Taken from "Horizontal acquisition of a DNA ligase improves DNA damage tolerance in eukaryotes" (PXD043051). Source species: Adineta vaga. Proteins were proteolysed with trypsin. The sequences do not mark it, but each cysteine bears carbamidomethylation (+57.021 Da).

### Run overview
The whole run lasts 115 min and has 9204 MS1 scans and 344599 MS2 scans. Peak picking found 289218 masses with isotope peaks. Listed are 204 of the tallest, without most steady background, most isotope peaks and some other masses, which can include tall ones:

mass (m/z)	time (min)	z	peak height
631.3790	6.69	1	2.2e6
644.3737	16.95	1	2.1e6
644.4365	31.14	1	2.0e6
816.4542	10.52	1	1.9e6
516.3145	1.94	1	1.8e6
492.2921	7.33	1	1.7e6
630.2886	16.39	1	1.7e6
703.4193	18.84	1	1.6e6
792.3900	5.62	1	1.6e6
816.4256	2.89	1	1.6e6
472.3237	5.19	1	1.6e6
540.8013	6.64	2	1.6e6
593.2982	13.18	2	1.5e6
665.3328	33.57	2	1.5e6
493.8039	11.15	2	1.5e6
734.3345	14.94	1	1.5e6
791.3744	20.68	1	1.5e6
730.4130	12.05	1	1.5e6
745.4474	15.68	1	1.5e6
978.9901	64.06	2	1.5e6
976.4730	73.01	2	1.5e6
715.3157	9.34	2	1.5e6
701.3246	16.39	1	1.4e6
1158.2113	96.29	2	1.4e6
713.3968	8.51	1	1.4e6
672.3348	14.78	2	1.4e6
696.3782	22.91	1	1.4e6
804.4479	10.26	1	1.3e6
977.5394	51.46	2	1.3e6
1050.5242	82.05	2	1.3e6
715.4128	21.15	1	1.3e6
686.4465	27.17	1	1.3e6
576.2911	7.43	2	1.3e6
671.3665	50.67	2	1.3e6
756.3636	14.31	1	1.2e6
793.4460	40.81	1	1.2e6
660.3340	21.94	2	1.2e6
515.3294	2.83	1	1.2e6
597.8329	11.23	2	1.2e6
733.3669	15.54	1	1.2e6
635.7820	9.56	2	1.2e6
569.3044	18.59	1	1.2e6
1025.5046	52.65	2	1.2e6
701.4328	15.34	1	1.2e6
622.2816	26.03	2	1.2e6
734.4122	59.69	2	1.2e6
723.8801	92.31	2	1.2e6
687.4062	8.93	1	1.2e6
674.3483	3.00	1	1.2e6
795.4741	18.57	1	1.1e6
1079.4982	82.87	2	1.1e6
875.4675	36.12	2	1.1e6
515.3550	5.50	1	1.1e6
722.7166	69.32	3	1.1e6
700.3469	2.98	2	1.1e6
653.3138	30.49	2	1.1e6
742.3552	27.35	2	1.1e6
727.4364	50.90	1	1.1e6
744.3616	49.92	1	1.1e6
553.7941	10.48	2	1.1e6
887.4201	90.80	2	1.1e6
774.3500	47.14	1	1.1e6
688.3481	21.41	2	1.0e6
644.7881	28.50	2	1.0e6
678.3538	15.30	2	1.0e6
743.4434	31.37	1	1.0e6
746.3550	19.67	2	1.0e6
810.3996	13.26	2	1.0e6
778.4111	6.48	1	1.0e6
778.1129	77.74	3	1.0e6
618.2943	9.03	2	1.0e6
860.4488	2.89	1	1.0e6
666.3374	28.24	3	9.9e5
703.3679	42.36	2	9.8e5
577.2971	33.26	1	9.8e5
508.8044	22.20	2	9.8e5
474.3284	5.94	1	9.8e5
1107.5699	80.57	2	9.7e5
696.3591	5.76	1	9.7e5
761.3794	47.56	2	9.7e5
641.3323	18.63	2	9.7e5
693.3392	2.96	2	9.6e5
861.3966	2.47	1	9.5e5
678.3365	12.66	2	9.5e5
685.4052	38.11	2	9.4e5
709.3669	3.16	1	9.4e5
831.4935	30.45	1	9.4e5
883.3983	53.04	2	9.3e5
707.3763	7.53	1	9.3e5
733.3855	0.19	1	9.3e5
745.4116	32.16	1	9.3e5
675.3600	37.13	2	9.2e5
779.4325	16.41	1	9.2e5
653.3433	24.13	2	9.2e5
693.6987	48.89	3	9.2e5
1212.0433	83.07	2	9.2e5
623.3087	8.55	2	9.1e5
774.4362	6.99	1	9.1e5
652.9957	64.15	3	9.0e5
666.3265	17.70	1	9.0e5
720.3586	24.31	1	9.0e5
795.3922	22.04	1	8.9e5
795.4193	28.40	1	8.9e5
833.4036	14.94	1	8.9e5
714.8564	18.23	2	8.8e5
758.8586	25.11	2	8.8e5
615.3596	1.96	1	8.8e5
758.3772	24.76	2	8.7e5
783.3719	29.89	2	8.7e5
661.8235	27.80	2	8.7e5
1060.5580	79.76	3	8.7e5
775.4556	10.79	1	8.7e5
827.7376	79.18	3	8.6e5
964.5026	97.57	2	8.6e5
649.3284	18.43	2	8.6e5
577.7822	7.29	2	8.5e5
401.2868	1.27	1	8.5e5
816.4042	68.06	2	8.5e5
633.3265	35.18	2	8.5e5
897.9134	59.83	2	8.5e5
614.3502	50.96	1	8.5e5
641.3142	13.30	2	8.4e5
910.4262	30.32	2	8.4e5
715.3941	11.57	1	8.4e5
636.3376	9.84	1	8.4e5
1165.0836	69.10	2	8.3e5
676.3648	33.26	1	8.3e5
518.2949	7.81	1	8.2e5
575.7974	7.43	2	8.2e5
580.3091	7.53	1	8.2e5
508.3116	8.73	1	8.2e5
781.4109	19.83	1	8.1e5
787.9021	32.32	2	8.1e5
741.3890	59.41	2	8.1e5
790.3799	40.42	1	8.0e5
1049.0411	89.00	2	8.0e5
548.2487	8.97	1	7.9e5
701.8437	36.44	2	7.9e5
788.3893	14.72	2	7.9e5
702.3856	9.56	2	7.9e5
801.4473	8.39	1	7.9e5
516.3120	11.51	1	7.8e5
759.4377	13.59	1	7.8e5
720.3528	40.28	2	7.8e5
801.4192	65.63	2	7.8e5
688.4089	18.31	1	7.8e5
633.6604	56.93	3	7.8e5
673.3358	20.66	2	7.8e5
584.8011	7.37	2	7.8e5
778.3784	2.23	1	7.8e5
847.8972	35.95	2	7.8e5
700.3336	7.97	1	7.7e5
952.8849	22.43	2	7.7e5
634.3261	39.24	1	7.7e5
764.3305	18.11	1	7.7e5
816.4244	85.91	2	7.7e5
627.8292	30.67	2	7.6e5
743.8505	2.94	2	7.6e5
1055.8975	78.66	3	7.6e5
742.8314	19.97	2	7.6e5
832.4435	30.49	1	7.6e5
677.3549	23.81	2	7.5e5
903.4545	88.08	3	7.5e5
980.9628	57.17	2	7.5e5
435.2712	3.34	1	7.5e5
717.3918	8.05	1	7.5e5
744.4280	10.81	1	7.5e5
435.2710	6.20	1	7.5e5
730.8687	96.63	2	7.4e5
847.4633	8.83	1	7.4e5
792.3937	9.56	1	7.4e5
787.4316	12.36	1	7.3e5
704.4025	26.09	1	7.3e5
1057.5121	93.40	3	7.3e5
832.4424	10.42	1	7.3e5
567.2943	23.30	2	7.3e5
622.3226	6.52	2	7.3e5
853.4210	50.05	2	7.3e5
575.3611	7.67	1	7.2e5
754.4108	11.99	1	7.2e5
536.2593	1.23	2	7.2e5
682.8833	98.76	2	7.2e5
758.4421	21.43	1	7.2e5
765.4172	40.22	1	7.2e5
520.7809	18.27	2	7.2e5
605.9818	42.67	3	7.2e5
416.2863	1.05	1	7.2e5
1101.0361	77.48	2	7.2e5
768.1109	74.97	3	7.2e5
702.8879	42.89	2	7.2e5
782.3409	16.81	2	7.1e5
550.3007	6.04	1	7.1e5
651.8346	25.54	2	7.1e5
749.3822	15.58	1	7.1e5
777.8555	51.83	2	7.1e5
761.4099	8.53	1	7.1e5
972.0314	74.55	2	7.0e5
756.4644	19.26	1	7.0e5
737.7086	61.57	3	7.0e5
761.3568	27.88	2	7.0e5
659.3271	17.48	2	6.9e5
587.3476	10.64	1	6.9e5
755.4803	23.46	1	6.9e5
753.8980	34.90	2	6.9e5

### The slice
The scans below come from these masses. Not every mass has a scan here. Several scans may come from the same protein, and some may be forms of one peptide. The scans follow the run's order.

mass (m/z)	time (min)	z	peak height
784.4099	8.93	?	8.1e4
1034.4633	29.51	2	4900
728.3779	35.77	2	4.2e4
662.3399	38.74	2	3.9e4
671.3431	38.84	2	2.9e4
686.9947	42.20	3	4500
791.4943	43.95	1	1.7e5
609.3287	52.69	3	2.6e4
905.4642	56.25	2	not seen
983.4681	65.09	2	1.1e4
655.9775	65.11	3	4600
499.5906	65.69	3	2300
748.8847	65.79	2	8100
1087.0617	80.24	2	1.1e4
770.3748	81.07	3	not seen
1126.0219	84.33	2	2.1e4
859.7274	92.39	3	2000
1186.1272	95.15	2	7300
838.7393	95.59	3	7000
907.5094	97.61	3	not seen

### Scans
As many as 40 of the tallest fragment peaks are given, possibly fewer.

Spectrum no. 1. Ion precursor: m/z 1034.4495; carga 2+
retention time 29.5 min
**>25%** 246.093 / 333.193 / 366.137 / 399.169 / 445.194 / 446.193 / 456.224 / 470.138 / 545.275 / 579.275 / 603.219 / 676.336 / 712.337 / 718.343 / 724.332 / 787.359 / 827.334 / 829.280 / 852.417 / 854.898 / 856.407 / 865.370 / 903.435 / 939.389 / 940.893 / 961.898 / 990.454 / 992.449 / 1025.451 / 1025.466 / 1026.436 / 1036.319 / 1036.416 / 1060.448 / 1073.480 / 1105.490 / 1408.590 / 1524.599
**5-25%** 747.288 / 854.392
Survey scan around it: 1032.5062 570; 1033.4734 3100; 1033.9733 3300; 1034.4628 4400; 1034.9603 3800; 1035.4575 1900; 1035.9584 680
Interpretation: unknown

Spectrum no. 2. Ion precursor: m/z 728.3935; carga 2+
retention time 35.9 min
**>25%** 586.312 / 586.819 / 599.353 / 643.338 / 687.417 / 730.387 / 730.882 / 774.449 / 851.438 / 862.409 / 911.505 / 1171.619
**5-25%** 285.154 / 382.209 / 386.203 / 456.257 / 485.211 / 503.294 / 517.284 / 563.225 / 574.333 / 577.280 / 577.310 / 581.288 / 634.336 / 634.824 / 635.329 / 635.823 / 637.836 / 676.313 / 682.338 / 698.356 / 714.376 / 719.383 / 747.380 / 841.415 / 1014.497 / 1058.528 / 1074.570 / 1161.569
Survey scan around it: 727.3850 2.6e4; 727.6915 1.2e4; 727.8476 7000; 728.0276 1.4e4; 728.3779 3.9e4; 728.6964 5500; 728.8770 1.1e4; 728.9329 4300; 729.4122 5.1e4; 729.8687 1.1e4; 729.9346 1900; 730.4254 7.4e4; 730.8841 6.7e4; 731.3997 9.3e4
Interpretation: AVNPYHSLASQLR (almost certain, 99%)
Source protein: Uncharacterized protein (EDS130_LOCUS17761, A0A814KWY4, Adineta ricciae)
Peak identities: 285.154 b3; 382.209 b4; 456.257 y8++; 485.211 internal-PYHS; 503.294 y4; 574.333 y5; 577.310 y10-H2O++; 586.312 y10++; 586.819 y10++ isotope; 634.336 y11-H2O++; 634.824 y11-NH3++; 635.329 y11-NH3++ isotope; 643.338 y11++; 682.338 b6; 687.417 y6; 719.383 precursor-H2O++; 774.449 y7; 911.505 y8; 1074.570 y9; 1171.619 y10

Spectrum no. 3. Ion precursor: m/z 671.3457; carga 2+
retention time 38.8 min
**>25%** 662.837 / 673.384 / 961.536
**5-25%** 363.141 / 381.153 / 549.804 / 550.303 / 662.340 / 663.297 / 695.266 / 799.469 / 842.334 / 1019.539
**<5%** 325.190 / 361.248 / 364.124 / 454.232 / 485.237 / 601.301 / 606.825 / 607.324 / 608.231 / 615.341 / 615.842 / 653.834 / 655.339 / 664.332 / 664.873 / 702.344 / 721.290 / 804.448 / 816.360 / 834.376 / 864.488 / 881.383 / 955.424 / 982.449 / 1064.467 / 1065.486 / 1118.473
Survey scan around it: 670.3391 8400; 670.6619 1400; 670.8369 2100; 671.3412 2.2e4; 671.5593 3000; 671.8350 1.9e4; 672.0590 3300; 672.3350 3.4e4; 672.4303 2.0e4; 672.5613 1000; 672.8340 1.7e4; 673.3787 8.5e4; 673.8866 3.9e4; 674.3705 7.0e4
Interpretation: ENHPENLFTIK (almost certain, 99%)
Source protein: Uncharacterized protein (IZO911_LOCUS26147, A0A814T6M8, Adineta steineri)
Peak identities: 361.248 y3; 363.141 b3-H2O; 364.124 b3-NH3; 381.153 b3; 454.232 internal-PENL; 549.804 y9++; 550.303 y9++ isotope; 601.301 internal-PENLF; 606.825 y10++; 607.324 y10++ isotope; 662.340 precursor-H2O++; 662.837 precursor-NH3++; 702.344 internal-PENLFT; 721.290 b6; 816.360 b7-H2O; 834.376 b7; 864.488 y7; 961.536 y8

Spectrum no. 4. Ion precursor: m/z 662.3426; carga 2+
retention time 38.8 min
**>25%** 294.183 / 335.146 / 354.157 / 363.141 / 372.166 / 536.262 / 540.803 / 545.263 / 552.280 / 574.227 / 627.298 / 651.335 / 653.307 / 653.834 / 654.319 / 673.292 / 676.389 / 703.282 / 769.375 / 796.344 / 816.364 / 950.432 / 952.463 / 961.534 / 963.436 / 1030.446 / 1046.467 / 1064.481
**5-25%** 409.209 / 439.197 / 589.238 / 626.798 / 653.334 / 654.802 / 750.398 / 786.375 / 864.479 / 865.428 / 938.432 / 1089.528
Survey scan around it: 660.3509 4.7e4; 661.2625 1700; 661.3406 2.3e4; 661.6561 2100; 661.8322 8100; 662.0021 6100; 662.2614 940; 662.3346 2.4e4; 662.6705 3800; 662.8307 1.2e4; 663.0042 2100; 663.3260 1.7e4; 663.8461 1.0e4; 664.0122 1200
Interpretation: (pyro)-ENHPENLFTIK (about even, 45%)
Source protein: Uncharacterized protein (IZO911_LOCUS26147, A0A814T6M8, Adineta steineri), if the peptide is right
Peak identities: 335.146 a3; 363.141 b3; 540.803 y9-H2O++; 589.238 b5; 653.334 precursor-H2O++; 653.834 precursor-NH3++; 703.282 b6; 816.364 b7; 864.479 y7; 961.534 y8; 963.436 b8; 1046.467 b9-H2O; 1064.481 b9

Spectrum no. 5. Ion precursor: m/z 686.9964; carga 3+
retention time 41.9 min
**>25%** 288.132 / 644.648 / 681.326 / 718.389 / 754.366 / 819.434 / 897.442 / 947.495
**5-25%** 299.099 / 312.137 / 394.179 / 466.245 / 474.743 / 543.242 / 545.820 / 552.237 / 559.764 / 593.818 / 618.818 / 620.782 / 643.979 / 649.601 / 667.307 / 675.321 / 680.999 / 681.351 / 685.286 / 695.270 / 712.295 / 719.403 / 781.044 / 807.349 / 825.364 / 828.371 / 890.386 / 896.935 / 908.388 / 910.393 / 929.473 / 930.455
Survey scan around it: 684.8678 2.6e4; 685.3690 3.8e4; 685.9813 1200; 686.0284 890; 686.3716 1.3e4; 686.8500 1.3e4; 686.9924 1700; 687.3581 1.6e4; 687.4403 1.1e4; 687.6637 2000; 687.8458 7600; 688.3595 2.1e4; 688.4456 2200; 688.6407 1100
Interpretation: EHGDLCLTWQTSVDNKR (highly likely, 90%)
Source protein: Acyltransferase (BJG266_LOCUS14729, A0A814F9M2, Adineta steineri)
Peak identities: 552.237 b5; 620.782 b10++; 643.979 y16+++; 680.999 precursor-H2O+++; 681.326 precursor-NH3+++; 718.389 y6; 754.366 y12++; 807.349 b7-H2O; 819.434 y7; 825.364 b7; 896.935 y15++; 897.442 y15++ isotope; 908.388 b8-H2O; 929.473 y8-H2O; 930.455 y8-NH3; 947.495 y8

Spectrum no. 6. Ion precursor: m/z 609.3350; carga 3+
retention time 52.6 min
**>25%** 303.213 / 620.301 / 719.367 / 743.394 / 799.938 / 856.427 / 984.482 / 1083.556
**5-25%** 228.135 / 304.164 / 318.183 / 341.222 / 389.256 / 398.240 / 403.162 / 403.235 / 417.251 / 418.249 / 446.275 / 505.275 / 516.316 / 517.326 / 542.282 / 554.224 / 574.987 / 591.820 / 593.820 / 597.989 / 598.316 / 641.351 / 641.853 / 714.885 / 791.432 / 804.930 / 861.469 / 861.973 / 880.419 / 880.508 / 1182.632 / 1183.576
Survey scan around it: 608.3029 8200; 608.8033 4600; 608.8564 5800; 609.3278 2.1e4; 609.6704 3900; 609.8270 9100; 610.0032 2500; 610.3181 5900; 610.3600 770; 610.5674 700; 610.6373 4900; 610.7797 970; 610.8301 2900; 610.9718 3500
Interpretation: unidentified

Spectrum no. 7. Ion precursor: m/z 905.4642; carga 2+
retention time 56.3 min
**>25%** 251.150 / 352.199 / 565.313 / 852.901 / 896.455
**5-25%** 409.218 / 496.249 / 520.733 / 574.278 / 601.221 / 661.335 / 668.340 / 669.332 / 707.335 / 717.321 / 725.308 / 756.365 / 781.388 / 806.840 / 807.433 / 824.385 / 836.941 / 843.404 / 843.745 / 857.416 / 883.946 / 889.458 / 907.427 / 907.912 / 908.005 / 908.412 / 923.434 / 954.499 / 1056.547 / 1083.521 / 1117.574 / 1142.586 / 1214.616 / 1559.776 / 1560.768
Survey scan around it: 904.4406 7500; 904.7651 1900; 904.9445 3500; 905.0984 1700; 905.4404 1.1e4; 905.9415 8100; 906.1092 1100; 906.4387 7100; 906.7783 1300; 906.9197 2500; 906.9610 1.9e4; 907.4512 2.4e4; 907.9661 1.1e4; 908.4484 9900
Interpretation: HLTGSTASTFLEYVQR (almost certain, 99%)
Source protein: Small ribosomal subunit protein uS10m (EDS130_LOCUS28346, A0A813WUS2, Adineta ricciae)
Peak identities: 251.150 b2; 352.199 b3; 409.218 b4; 496.249 b5; 565.313 y4; 668.340 b7; 807.433 y6; 836.941 y15++; 896.455 precursor-H2O++; 954.499 y7; 1142.586 y9; 1559.776 y14; 1560.768 y14 isotope

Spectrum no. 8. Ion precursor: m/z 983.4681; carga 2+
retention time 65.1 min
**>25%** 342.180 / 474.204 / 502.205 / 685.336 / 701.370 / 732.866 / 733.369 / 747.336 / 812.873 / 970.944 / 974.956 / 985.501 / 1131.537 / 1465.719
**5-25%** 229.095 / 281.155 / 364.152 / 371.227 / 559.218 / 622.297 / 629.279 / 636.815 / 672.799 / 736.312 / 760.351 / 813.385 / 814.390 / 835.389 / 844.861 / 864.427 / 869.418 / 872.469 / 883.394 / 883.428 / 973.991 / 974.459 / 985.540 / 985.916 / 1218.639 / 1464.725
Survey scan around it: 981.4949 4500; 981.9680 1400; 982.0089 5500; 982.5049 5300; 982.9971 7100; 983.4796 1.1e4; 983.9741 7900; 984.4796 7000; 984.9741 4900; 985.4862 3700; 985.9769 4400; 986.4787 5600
Interpretation: NNICPHVFTMEFSEIK (highly likely, 90%)
Source protein: Protein CLP1 homolog (EDS130_LOCUS3841, A0A813RHQ7, Adineta ricciae)
Peak identities: 229.095 b2; 342.180 b3; 364.152 internal-EFS; 371.227 y3-H2O; 502.205 b4; 732.866 y12++; 733.369 y12++ isotope; 736.312 b6; 812.873 y13++; 835.389 b7; 844.861 b14-H2O++; 869.418 y14++; 883.428 y7; 974.459 precursor-H2O++; 974.956 precursor-NH3++; 1131.537 y9; 1464.725 y12

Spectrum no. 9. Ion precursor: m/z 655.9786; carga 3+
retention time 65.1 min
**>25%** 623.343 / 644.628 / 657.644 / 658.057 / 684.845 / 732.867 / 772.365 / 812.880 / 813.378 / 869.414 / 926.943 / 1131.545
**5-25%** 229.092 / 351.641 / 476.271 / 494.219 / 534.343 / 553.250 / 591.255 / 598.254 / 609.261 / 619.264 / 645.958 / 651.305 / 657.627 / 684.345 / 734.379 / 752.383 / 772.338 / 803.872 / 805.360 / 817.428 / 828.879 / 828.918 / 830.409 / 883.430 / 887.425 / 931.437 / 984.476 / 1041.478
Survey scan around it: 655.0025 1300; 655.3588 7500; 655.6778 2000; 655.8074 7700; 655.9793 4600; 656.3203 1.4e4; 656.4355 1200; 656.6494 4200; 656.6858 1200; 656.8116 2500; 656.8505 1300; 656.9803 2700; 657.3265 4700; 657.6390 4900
Same neutral mass as scan 8, at another charge and at about the same time. The peaks in common include scan 8's b2, y7, y9, y12++, y13++ and y14++.
Interpretation: NNICPHVFTMEFSEIK (almost certain, 99%)
Source protein: Protein CLP1 homolog (EDS130_LOCUS3841, A0A813RHQ7, Adineta ricciae)
Peak identities: 229.092 b2; 476.271 y4; 494.219 internal-CPHV; 623.343 y5; 684.345 y11++; 732.867 y12++; 734.379 y6-H2O; 752.383 y6; 803.872 y13-H2O++; 812.880 y13++; 813.378 y13++ isotope; 869.414 y14++; 883.430 y7; 984.476 y8; 1131.545 y9

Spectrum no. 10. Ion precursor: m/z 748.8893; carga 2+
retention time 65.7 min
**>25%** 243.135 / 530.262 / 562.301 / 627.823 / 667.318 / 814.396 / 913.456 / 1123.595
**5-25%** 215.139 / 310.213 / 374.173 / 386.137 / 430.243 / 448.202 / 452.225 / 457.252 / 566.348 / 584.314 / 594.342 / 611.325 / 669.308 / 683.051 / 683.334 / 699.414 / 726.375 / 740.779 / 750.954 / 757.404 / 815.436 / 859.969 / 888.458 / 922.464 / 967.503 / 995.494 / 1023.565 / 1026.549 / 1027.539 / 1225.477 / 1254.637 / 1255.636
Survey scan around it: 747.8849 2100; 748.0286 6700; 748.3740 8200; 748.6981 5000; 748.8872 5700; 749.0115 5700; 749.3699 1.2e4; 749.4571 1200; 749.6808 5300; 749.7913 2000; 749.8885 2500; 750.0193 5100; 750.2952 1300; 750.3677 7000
Interpretation: IEMPLVFHYGYK (almost certain, 99%)
Source protein: Protein CLP1 homolog (EDS130_LOCUS3841, A0A813RHQ7, Adineta ricciae)
Peak identities: 215.139 a2; 243.135 b2; 310.213 internal-PLV; 374.173 b3; 530.262 y4; 562.301 y9++; 584.314 b5; 594.342 internal-PLVFH; 627.823 y10++; 667.318 y5; 683.334 y11-H2O++; 757.404 internal-PLVFHY; 814.396 y6; 913.456 y7; 967.503 b8; 1026.549 y8; 1123.595 y9; 1254.637 y10; 1255.636 y10 isotope

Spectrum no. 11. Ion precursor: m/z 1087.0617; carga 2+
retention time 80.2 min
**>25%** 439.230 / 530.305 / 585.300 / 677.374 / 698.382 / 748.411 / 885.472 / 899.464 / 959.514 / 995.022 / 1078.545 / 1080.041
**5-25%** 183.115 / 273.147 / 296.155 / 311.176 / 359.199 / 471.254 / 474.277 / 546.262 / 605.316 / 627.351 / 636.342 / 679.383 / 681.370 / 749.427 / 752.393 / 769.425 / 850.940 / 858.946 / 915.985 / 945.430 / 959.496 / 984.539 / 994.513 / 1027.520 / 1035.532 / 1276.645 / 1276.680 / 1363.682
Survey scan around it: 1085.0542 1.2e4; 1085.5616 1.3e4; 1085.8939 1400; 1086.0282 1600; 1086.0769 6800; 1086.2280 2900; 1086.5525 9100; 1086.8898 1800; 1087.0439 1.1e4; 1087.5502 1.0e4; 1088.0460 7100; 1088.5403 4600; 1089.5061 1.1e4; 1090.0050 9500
Interpretation: NAASLQIAEQYVHAFGNLAR (almost certain, 98%)
Source protein: DNA-directed RNA polymerase III subunit RPC8 (EDS130_LOCUS16936, A0A814JWB2, Adineta ricciae)
Peak identities: 439.230 b5-H2O; 530.305 y5; 585.300 b6; 677.374 y6; 698.382 b7; 748.411 y7; 752.393 b8-NH3; 769.425 b8; 858.946 y15++; 885.472 y8; 984.539 y9; 994.513 y18++; 1078.545 precursor-NH3++

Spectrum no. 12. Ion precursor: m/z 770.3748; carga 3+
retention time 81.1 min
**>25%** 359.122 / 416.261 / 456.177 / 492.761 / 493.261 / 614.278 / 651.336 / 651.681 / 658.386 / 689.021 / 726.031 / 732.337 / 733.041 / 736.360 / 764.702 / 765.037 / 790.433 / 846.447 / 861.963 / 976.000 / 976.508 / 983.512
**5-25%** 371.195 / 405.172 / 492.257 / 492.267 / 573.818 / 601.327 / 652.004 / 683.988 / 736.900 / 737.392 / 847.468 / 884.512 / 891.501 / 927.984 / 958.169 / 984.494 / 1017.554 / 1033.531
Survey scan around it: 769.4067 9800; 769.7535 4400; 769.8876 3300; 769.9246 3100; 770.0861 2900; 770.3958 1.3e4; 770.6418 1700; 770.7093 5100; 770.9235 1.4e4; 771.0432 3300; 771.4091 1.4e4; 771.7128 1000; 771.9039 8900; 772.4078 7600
Interpretation: DENPMHIYLNVHGMLEQLR (almost certain, 99%)
Source protein: Protein CLP1 homolog (EDS130_LOCUS3841, A0A813RHQ7, Adineta ricciae)
Peak identities: 359.122 b3; 371.195 internal-LEQ; 416.261 y3; 456.177 b4; 492.257 y8++; 614.278 b10++; 658.386 y5; 689.021 y17+++; 732.337 b12++; 736.900 y12++; 764.702 precursor-NH3+++; 765.037 precursor-NH3+++ isotope; 846.447 y7; 861.963 y14++; 976.000 y16++; 976.508 y16++ isotope; 983.512 y8

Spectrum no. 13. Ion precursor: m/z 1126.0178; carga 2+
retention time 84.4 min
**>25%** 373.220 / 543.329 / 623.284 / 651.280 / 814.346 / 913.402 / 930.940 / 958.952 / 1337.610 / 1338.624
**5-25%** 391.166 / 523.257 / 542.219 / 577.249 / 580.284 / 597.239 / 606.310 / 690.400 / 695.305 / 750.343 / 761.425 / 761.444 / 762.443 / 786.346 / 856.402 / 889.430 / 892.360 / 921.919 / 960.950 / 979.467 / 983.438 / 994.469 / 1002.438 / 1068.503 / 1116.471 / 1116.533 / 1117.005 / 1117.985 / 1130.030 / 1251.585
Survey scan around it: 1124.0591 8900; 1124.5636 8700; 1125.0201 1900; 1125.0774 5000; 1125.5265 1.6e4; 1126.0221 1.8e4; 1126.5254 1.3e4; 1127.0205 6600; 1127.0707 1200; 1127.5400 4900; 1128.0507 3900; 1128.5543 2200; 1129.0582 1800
Interpretation: DFAGPYYVSEDDMAFGLPTR (more likely than not, 80%) / DFAGPYYVSEDNMAFGLPTR as its M+1 isotope (less likely, 10%)
Source protein: Transmembrane protein 222 (IZO911_LOCUS18992, A0A819CLY3, Adineta steineri), if the peptide is right
Peak identities (first sequence): 373.220 y3; 391.166 b4; 523.257 internal-PYYV; 543.329 y5; 623.284 a6; 651.280 b6; 690.400 y6; 761.425 y7; 814.346 b7; 913.402 b8; 921.919 y16-H2O++; 930.940 y16++; 1068.503 y19++; 1117.005 precursor-H2O++; 1251.585 y11; 1338.624 y12

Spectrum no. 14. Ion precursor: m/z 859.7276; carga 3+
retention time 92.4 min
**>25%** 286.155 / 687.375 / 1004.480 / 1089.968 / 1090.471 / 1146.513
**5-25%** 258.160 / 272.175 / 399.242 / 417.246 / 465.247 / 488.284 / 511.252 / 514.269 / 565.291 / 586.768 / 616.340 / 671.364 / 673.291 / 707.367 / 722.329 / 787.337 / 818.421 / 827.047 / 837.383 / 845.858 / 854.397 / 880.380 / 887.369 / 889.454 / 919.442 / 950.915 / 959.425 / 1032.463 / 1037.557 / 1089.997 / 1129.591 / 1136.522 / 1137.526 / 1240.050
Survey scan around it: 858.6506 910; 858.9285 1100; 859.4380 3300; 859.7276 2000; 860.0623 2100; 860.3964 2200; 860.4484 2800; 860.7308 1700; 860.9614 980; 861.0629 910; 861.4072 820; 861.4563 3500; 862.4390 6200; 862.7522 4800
Interpretation: VWIDFDQMHGNVMDAMAQAIER (almost certain, 99%)
Source protein: TIR domain-containing protein (EDS130_LOCUS6562, A0A814IE96, Adineta ricciae)
Peak identities: 258.160 a2; 286.155 b2; 399.242 b3; 417.246 y3; 488.284 y4; 514.269 b4; 586.768 b9++; 616.340 y5; 687.375 y6; 787.337 b13++; 818.421 y7; 837.383 y15++; 880.380 b15++; 889.454 y8; 1004.480 y9; 1032.463 y18++; 1089.968 y19++; 1090.471 y19++ isotope; 1137.526 b20++; 1146.513 y20++

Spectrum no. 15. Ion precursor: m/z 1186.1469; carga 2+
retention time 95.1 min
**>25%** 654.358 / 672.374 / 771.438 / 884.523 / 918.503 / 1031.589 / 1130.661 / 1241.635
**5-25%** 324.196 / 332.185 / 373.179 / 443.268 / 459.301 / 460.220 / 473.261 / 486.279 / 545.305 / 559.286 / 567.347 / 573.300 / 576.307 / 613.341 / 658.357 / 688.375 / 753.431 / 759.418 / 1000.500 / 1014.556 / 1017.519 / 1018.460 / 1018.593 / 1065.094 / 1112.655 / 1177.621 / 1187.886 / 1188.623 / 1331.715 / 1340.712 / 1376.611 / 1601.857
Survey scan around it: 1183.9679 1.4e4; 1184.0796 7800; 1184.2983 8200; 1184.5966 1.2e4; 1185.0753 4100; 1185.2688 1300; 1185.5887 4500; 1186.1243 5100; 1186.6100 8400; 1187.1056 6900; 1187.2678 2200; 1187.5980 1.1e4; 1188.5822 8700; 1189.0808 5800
Interpretation: LPFNTVVLFVPQQEAWVVER (highly likely, 90%)
Source protein: DNA-directed RNA polymerase III subunit RPC8 (EDS130_LOCUS16936, A0A814JWB2, Adineta ricciae)
Peak identities: 460.220 internal-PFNT; 545.305 a5; 559.286 internal-PFNTV; 573.300 b5; 654.358 b6-H2O; 658.357 internal-PFNTVV; 672.374 b6; 688.375 y5; 753.431 b7-H2O; 759.418 y6; 771.438 b7; 884.523 b8; 1014.556 b9-NH3; 1031.589 b9; 1112.655 b10-H2O; 1130.661 b10; 1177.621 precursor-NH3++; 1241.635 y10; 1340.712 y11

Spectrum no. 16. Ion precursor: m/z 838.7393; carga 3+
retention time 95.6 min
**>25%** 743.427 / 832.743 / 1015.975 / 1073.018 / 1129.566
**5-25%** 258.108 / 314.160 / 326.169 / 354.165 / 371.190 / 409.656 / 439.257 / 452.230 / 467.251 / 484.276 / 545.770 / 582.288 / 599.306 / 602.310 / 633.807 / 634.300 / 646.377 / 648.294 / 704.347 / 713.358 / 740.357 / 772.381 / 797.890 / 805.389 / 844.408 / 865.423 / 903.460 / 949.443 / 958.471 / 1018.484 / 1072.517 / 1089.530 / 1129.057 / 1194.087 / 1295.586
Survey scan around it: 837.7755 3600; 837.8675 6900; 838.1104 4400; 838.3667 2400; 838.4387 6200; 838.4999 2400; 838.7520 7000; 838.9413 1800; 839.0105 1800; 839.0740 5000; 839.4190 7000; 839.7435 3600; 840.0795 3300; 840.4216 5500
Interpretation: QEILDWWHGFLADCPTGLLDK (almost certain, 99%)
Source protein: EF-hand domain-containing protein (EDS130_LOCUS10907, A0A814BBI0, Adineta ricciae)
Peak identities: 258.108 b2; 354.165 b3-NH3; 371.190 b3; 452.230 y8++; 467.251 b4-NH3; 484.276 b4; 599.306 b5; 646.377 y6; 648.294 b10-NH3++; 704.347 b11-H2O++; 713.358 b11++; 740.357 b12-NH3++; 743.427 y7; 772.381 y14++; 832.743 precursor-H2O+++; 865.423 y15++; 903.460 y8; 949.443 y16-H2O++; 958.471 y16++; 1015.975 y17++; 1018.484 y9; 1072.517 y18++; 1073.018 y18++ isotope; 1089.530 y10; 1129.057 y19++; 1129.566 y19++ isotope; 1295.586 b10-NH3

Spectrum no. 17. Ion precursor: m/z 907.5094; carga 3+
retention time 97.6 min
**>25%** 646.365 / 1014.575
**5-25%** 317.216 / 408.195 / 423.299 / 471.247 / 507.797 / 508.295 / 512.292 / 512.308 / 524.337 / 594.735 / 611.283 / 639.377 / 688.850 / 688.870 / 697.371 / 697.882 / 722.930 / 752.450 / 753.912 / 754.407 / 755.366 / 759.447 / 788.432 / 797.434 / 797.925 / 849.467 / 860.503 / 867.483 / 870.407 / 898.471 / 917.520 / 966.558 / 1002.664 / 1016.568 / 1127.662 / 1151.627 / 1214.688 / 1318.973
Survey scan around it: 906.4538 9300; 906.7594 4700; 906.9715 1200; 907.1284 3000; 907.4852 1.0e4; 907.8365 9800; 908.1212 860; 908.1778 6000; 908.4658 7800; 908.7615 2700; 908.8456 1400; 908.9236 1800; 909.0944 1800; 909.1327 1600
Interpretation: TPILVDLDVGQNQISIPGTIAAMVVR (almost certain, 99%)
Source protein: Protein CLP1 homolog (EDS130_LOCUS3841, A0A813RHQ7, Adineta ricciae)
Peak identities: 423.299 internal-PILV; 507.797 y10++; 524.337 b5; 639.377 b6; 646.365 y6; 752.450 b7; 759.447 y7; 849.467 y16++; 860.503 y8; 867.483 b8; 917.520 y9; 966.558 b9; 1014.575 y10; 1127.662 y11; 1151.627 b11; 1214.688 y12

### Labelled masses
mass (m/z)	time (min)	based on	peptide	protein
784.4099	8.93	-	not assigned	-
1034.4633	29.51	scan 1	not assigned	-
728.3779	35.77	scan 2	AVNPYHSLASQLR	Uncharacterized protein (A0A814KWY4)
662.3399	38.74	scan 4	(pyro)-ENHPENLFTIK (only a guess)	Uncharacterized protein (A0A814T6M8), if the peptide is right
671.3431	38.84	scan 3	ENHPENLFTIK	Uncharacterized protein (A0A814T6M8)
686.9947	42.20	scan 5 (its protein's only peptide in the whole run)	EHGDLCLTWQTSVDNKR	Acyltransferase (A0A814F9M2) (rests on one peptide)
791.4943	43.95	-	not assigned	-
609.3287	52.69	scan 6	not assigned	-
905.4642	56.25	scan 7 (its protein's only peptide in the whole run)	HLTGSTASTFLEYVQR	Small ribosomal subunit protein uS10m (A0A813WUS2) (rests on one peptide)
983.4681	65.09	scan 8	NNICPHVFTMEFSEIK	Protein CLP1 homolog (A0A813RHQ7)
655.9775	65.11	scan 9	NNICPHVFTMEFSEIK	Protein CLP1 homolog (A0A813RHQ7)
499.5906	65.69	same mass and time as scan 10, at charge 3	IEMPLVFHYGYK	Protein CLP1 homolog (A0A813RHQ7)
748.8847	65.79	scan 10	IEMPLVFHYGYK	Protein CLP1 homolog (A0A813RHQ7)
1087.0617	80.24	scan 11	NAASLQIAEQYVHAFGNLAR	DNA-directed RNA polymerase III subunit RPC8 (A0A814JWB2)
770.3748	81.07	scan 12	DENPMHIYLNVHGMLEQLR	Protein CLP1 homolog (A0A813RHQ7)
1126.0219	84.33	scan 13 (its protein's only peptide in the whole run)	DFAGPYYVSEDDMAFGLPTR (uncertain)	Transmembrane protein 222 (A0A819CLY3), if the peptide is right (rests on one peptide)
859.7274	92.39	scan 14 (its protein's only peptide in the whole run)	VWIDFDQMHGNVMDAMAQAIER	TIR domain-containing protein (A0A814IE96) (rests on one peptide)
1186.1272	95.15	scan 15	LPFNTVVLFVPQQEAWVVER	DNA-directed RNA polymerase III subunit RPC8 (A0A814JWB2)
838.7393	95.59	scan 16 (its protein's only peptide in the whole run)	QEILDWWHGFLADCPTGLLDK	EF-hand domain-containing protein (A0A814BBI0) (rests on one peptide)
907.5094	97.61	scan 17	TPILVDLDVGQNQISIPGTIAAMVVR	Protein CLP1 homolog (A0A813RHQ7)

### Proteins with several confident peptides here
- Scans 8, 9, 10, 12 and 17: 4 peptides of Protein CLP1 homolog (EDS130_LOCUS3841, A0A813RHQ7, Adineta ricciae). These scans cover residues 76-94, 134-159, 170-181 and 298-313 of its 411 residues.
- Scans 11 and 15: 2 peptides of DNA-directed RNA polymerase III subunit RPC8 (EDS130_LOCUS16936, A0A814JWB2, Adineta ricciae). These scans cover residues 37-56 and 277-296 of its 569 residues.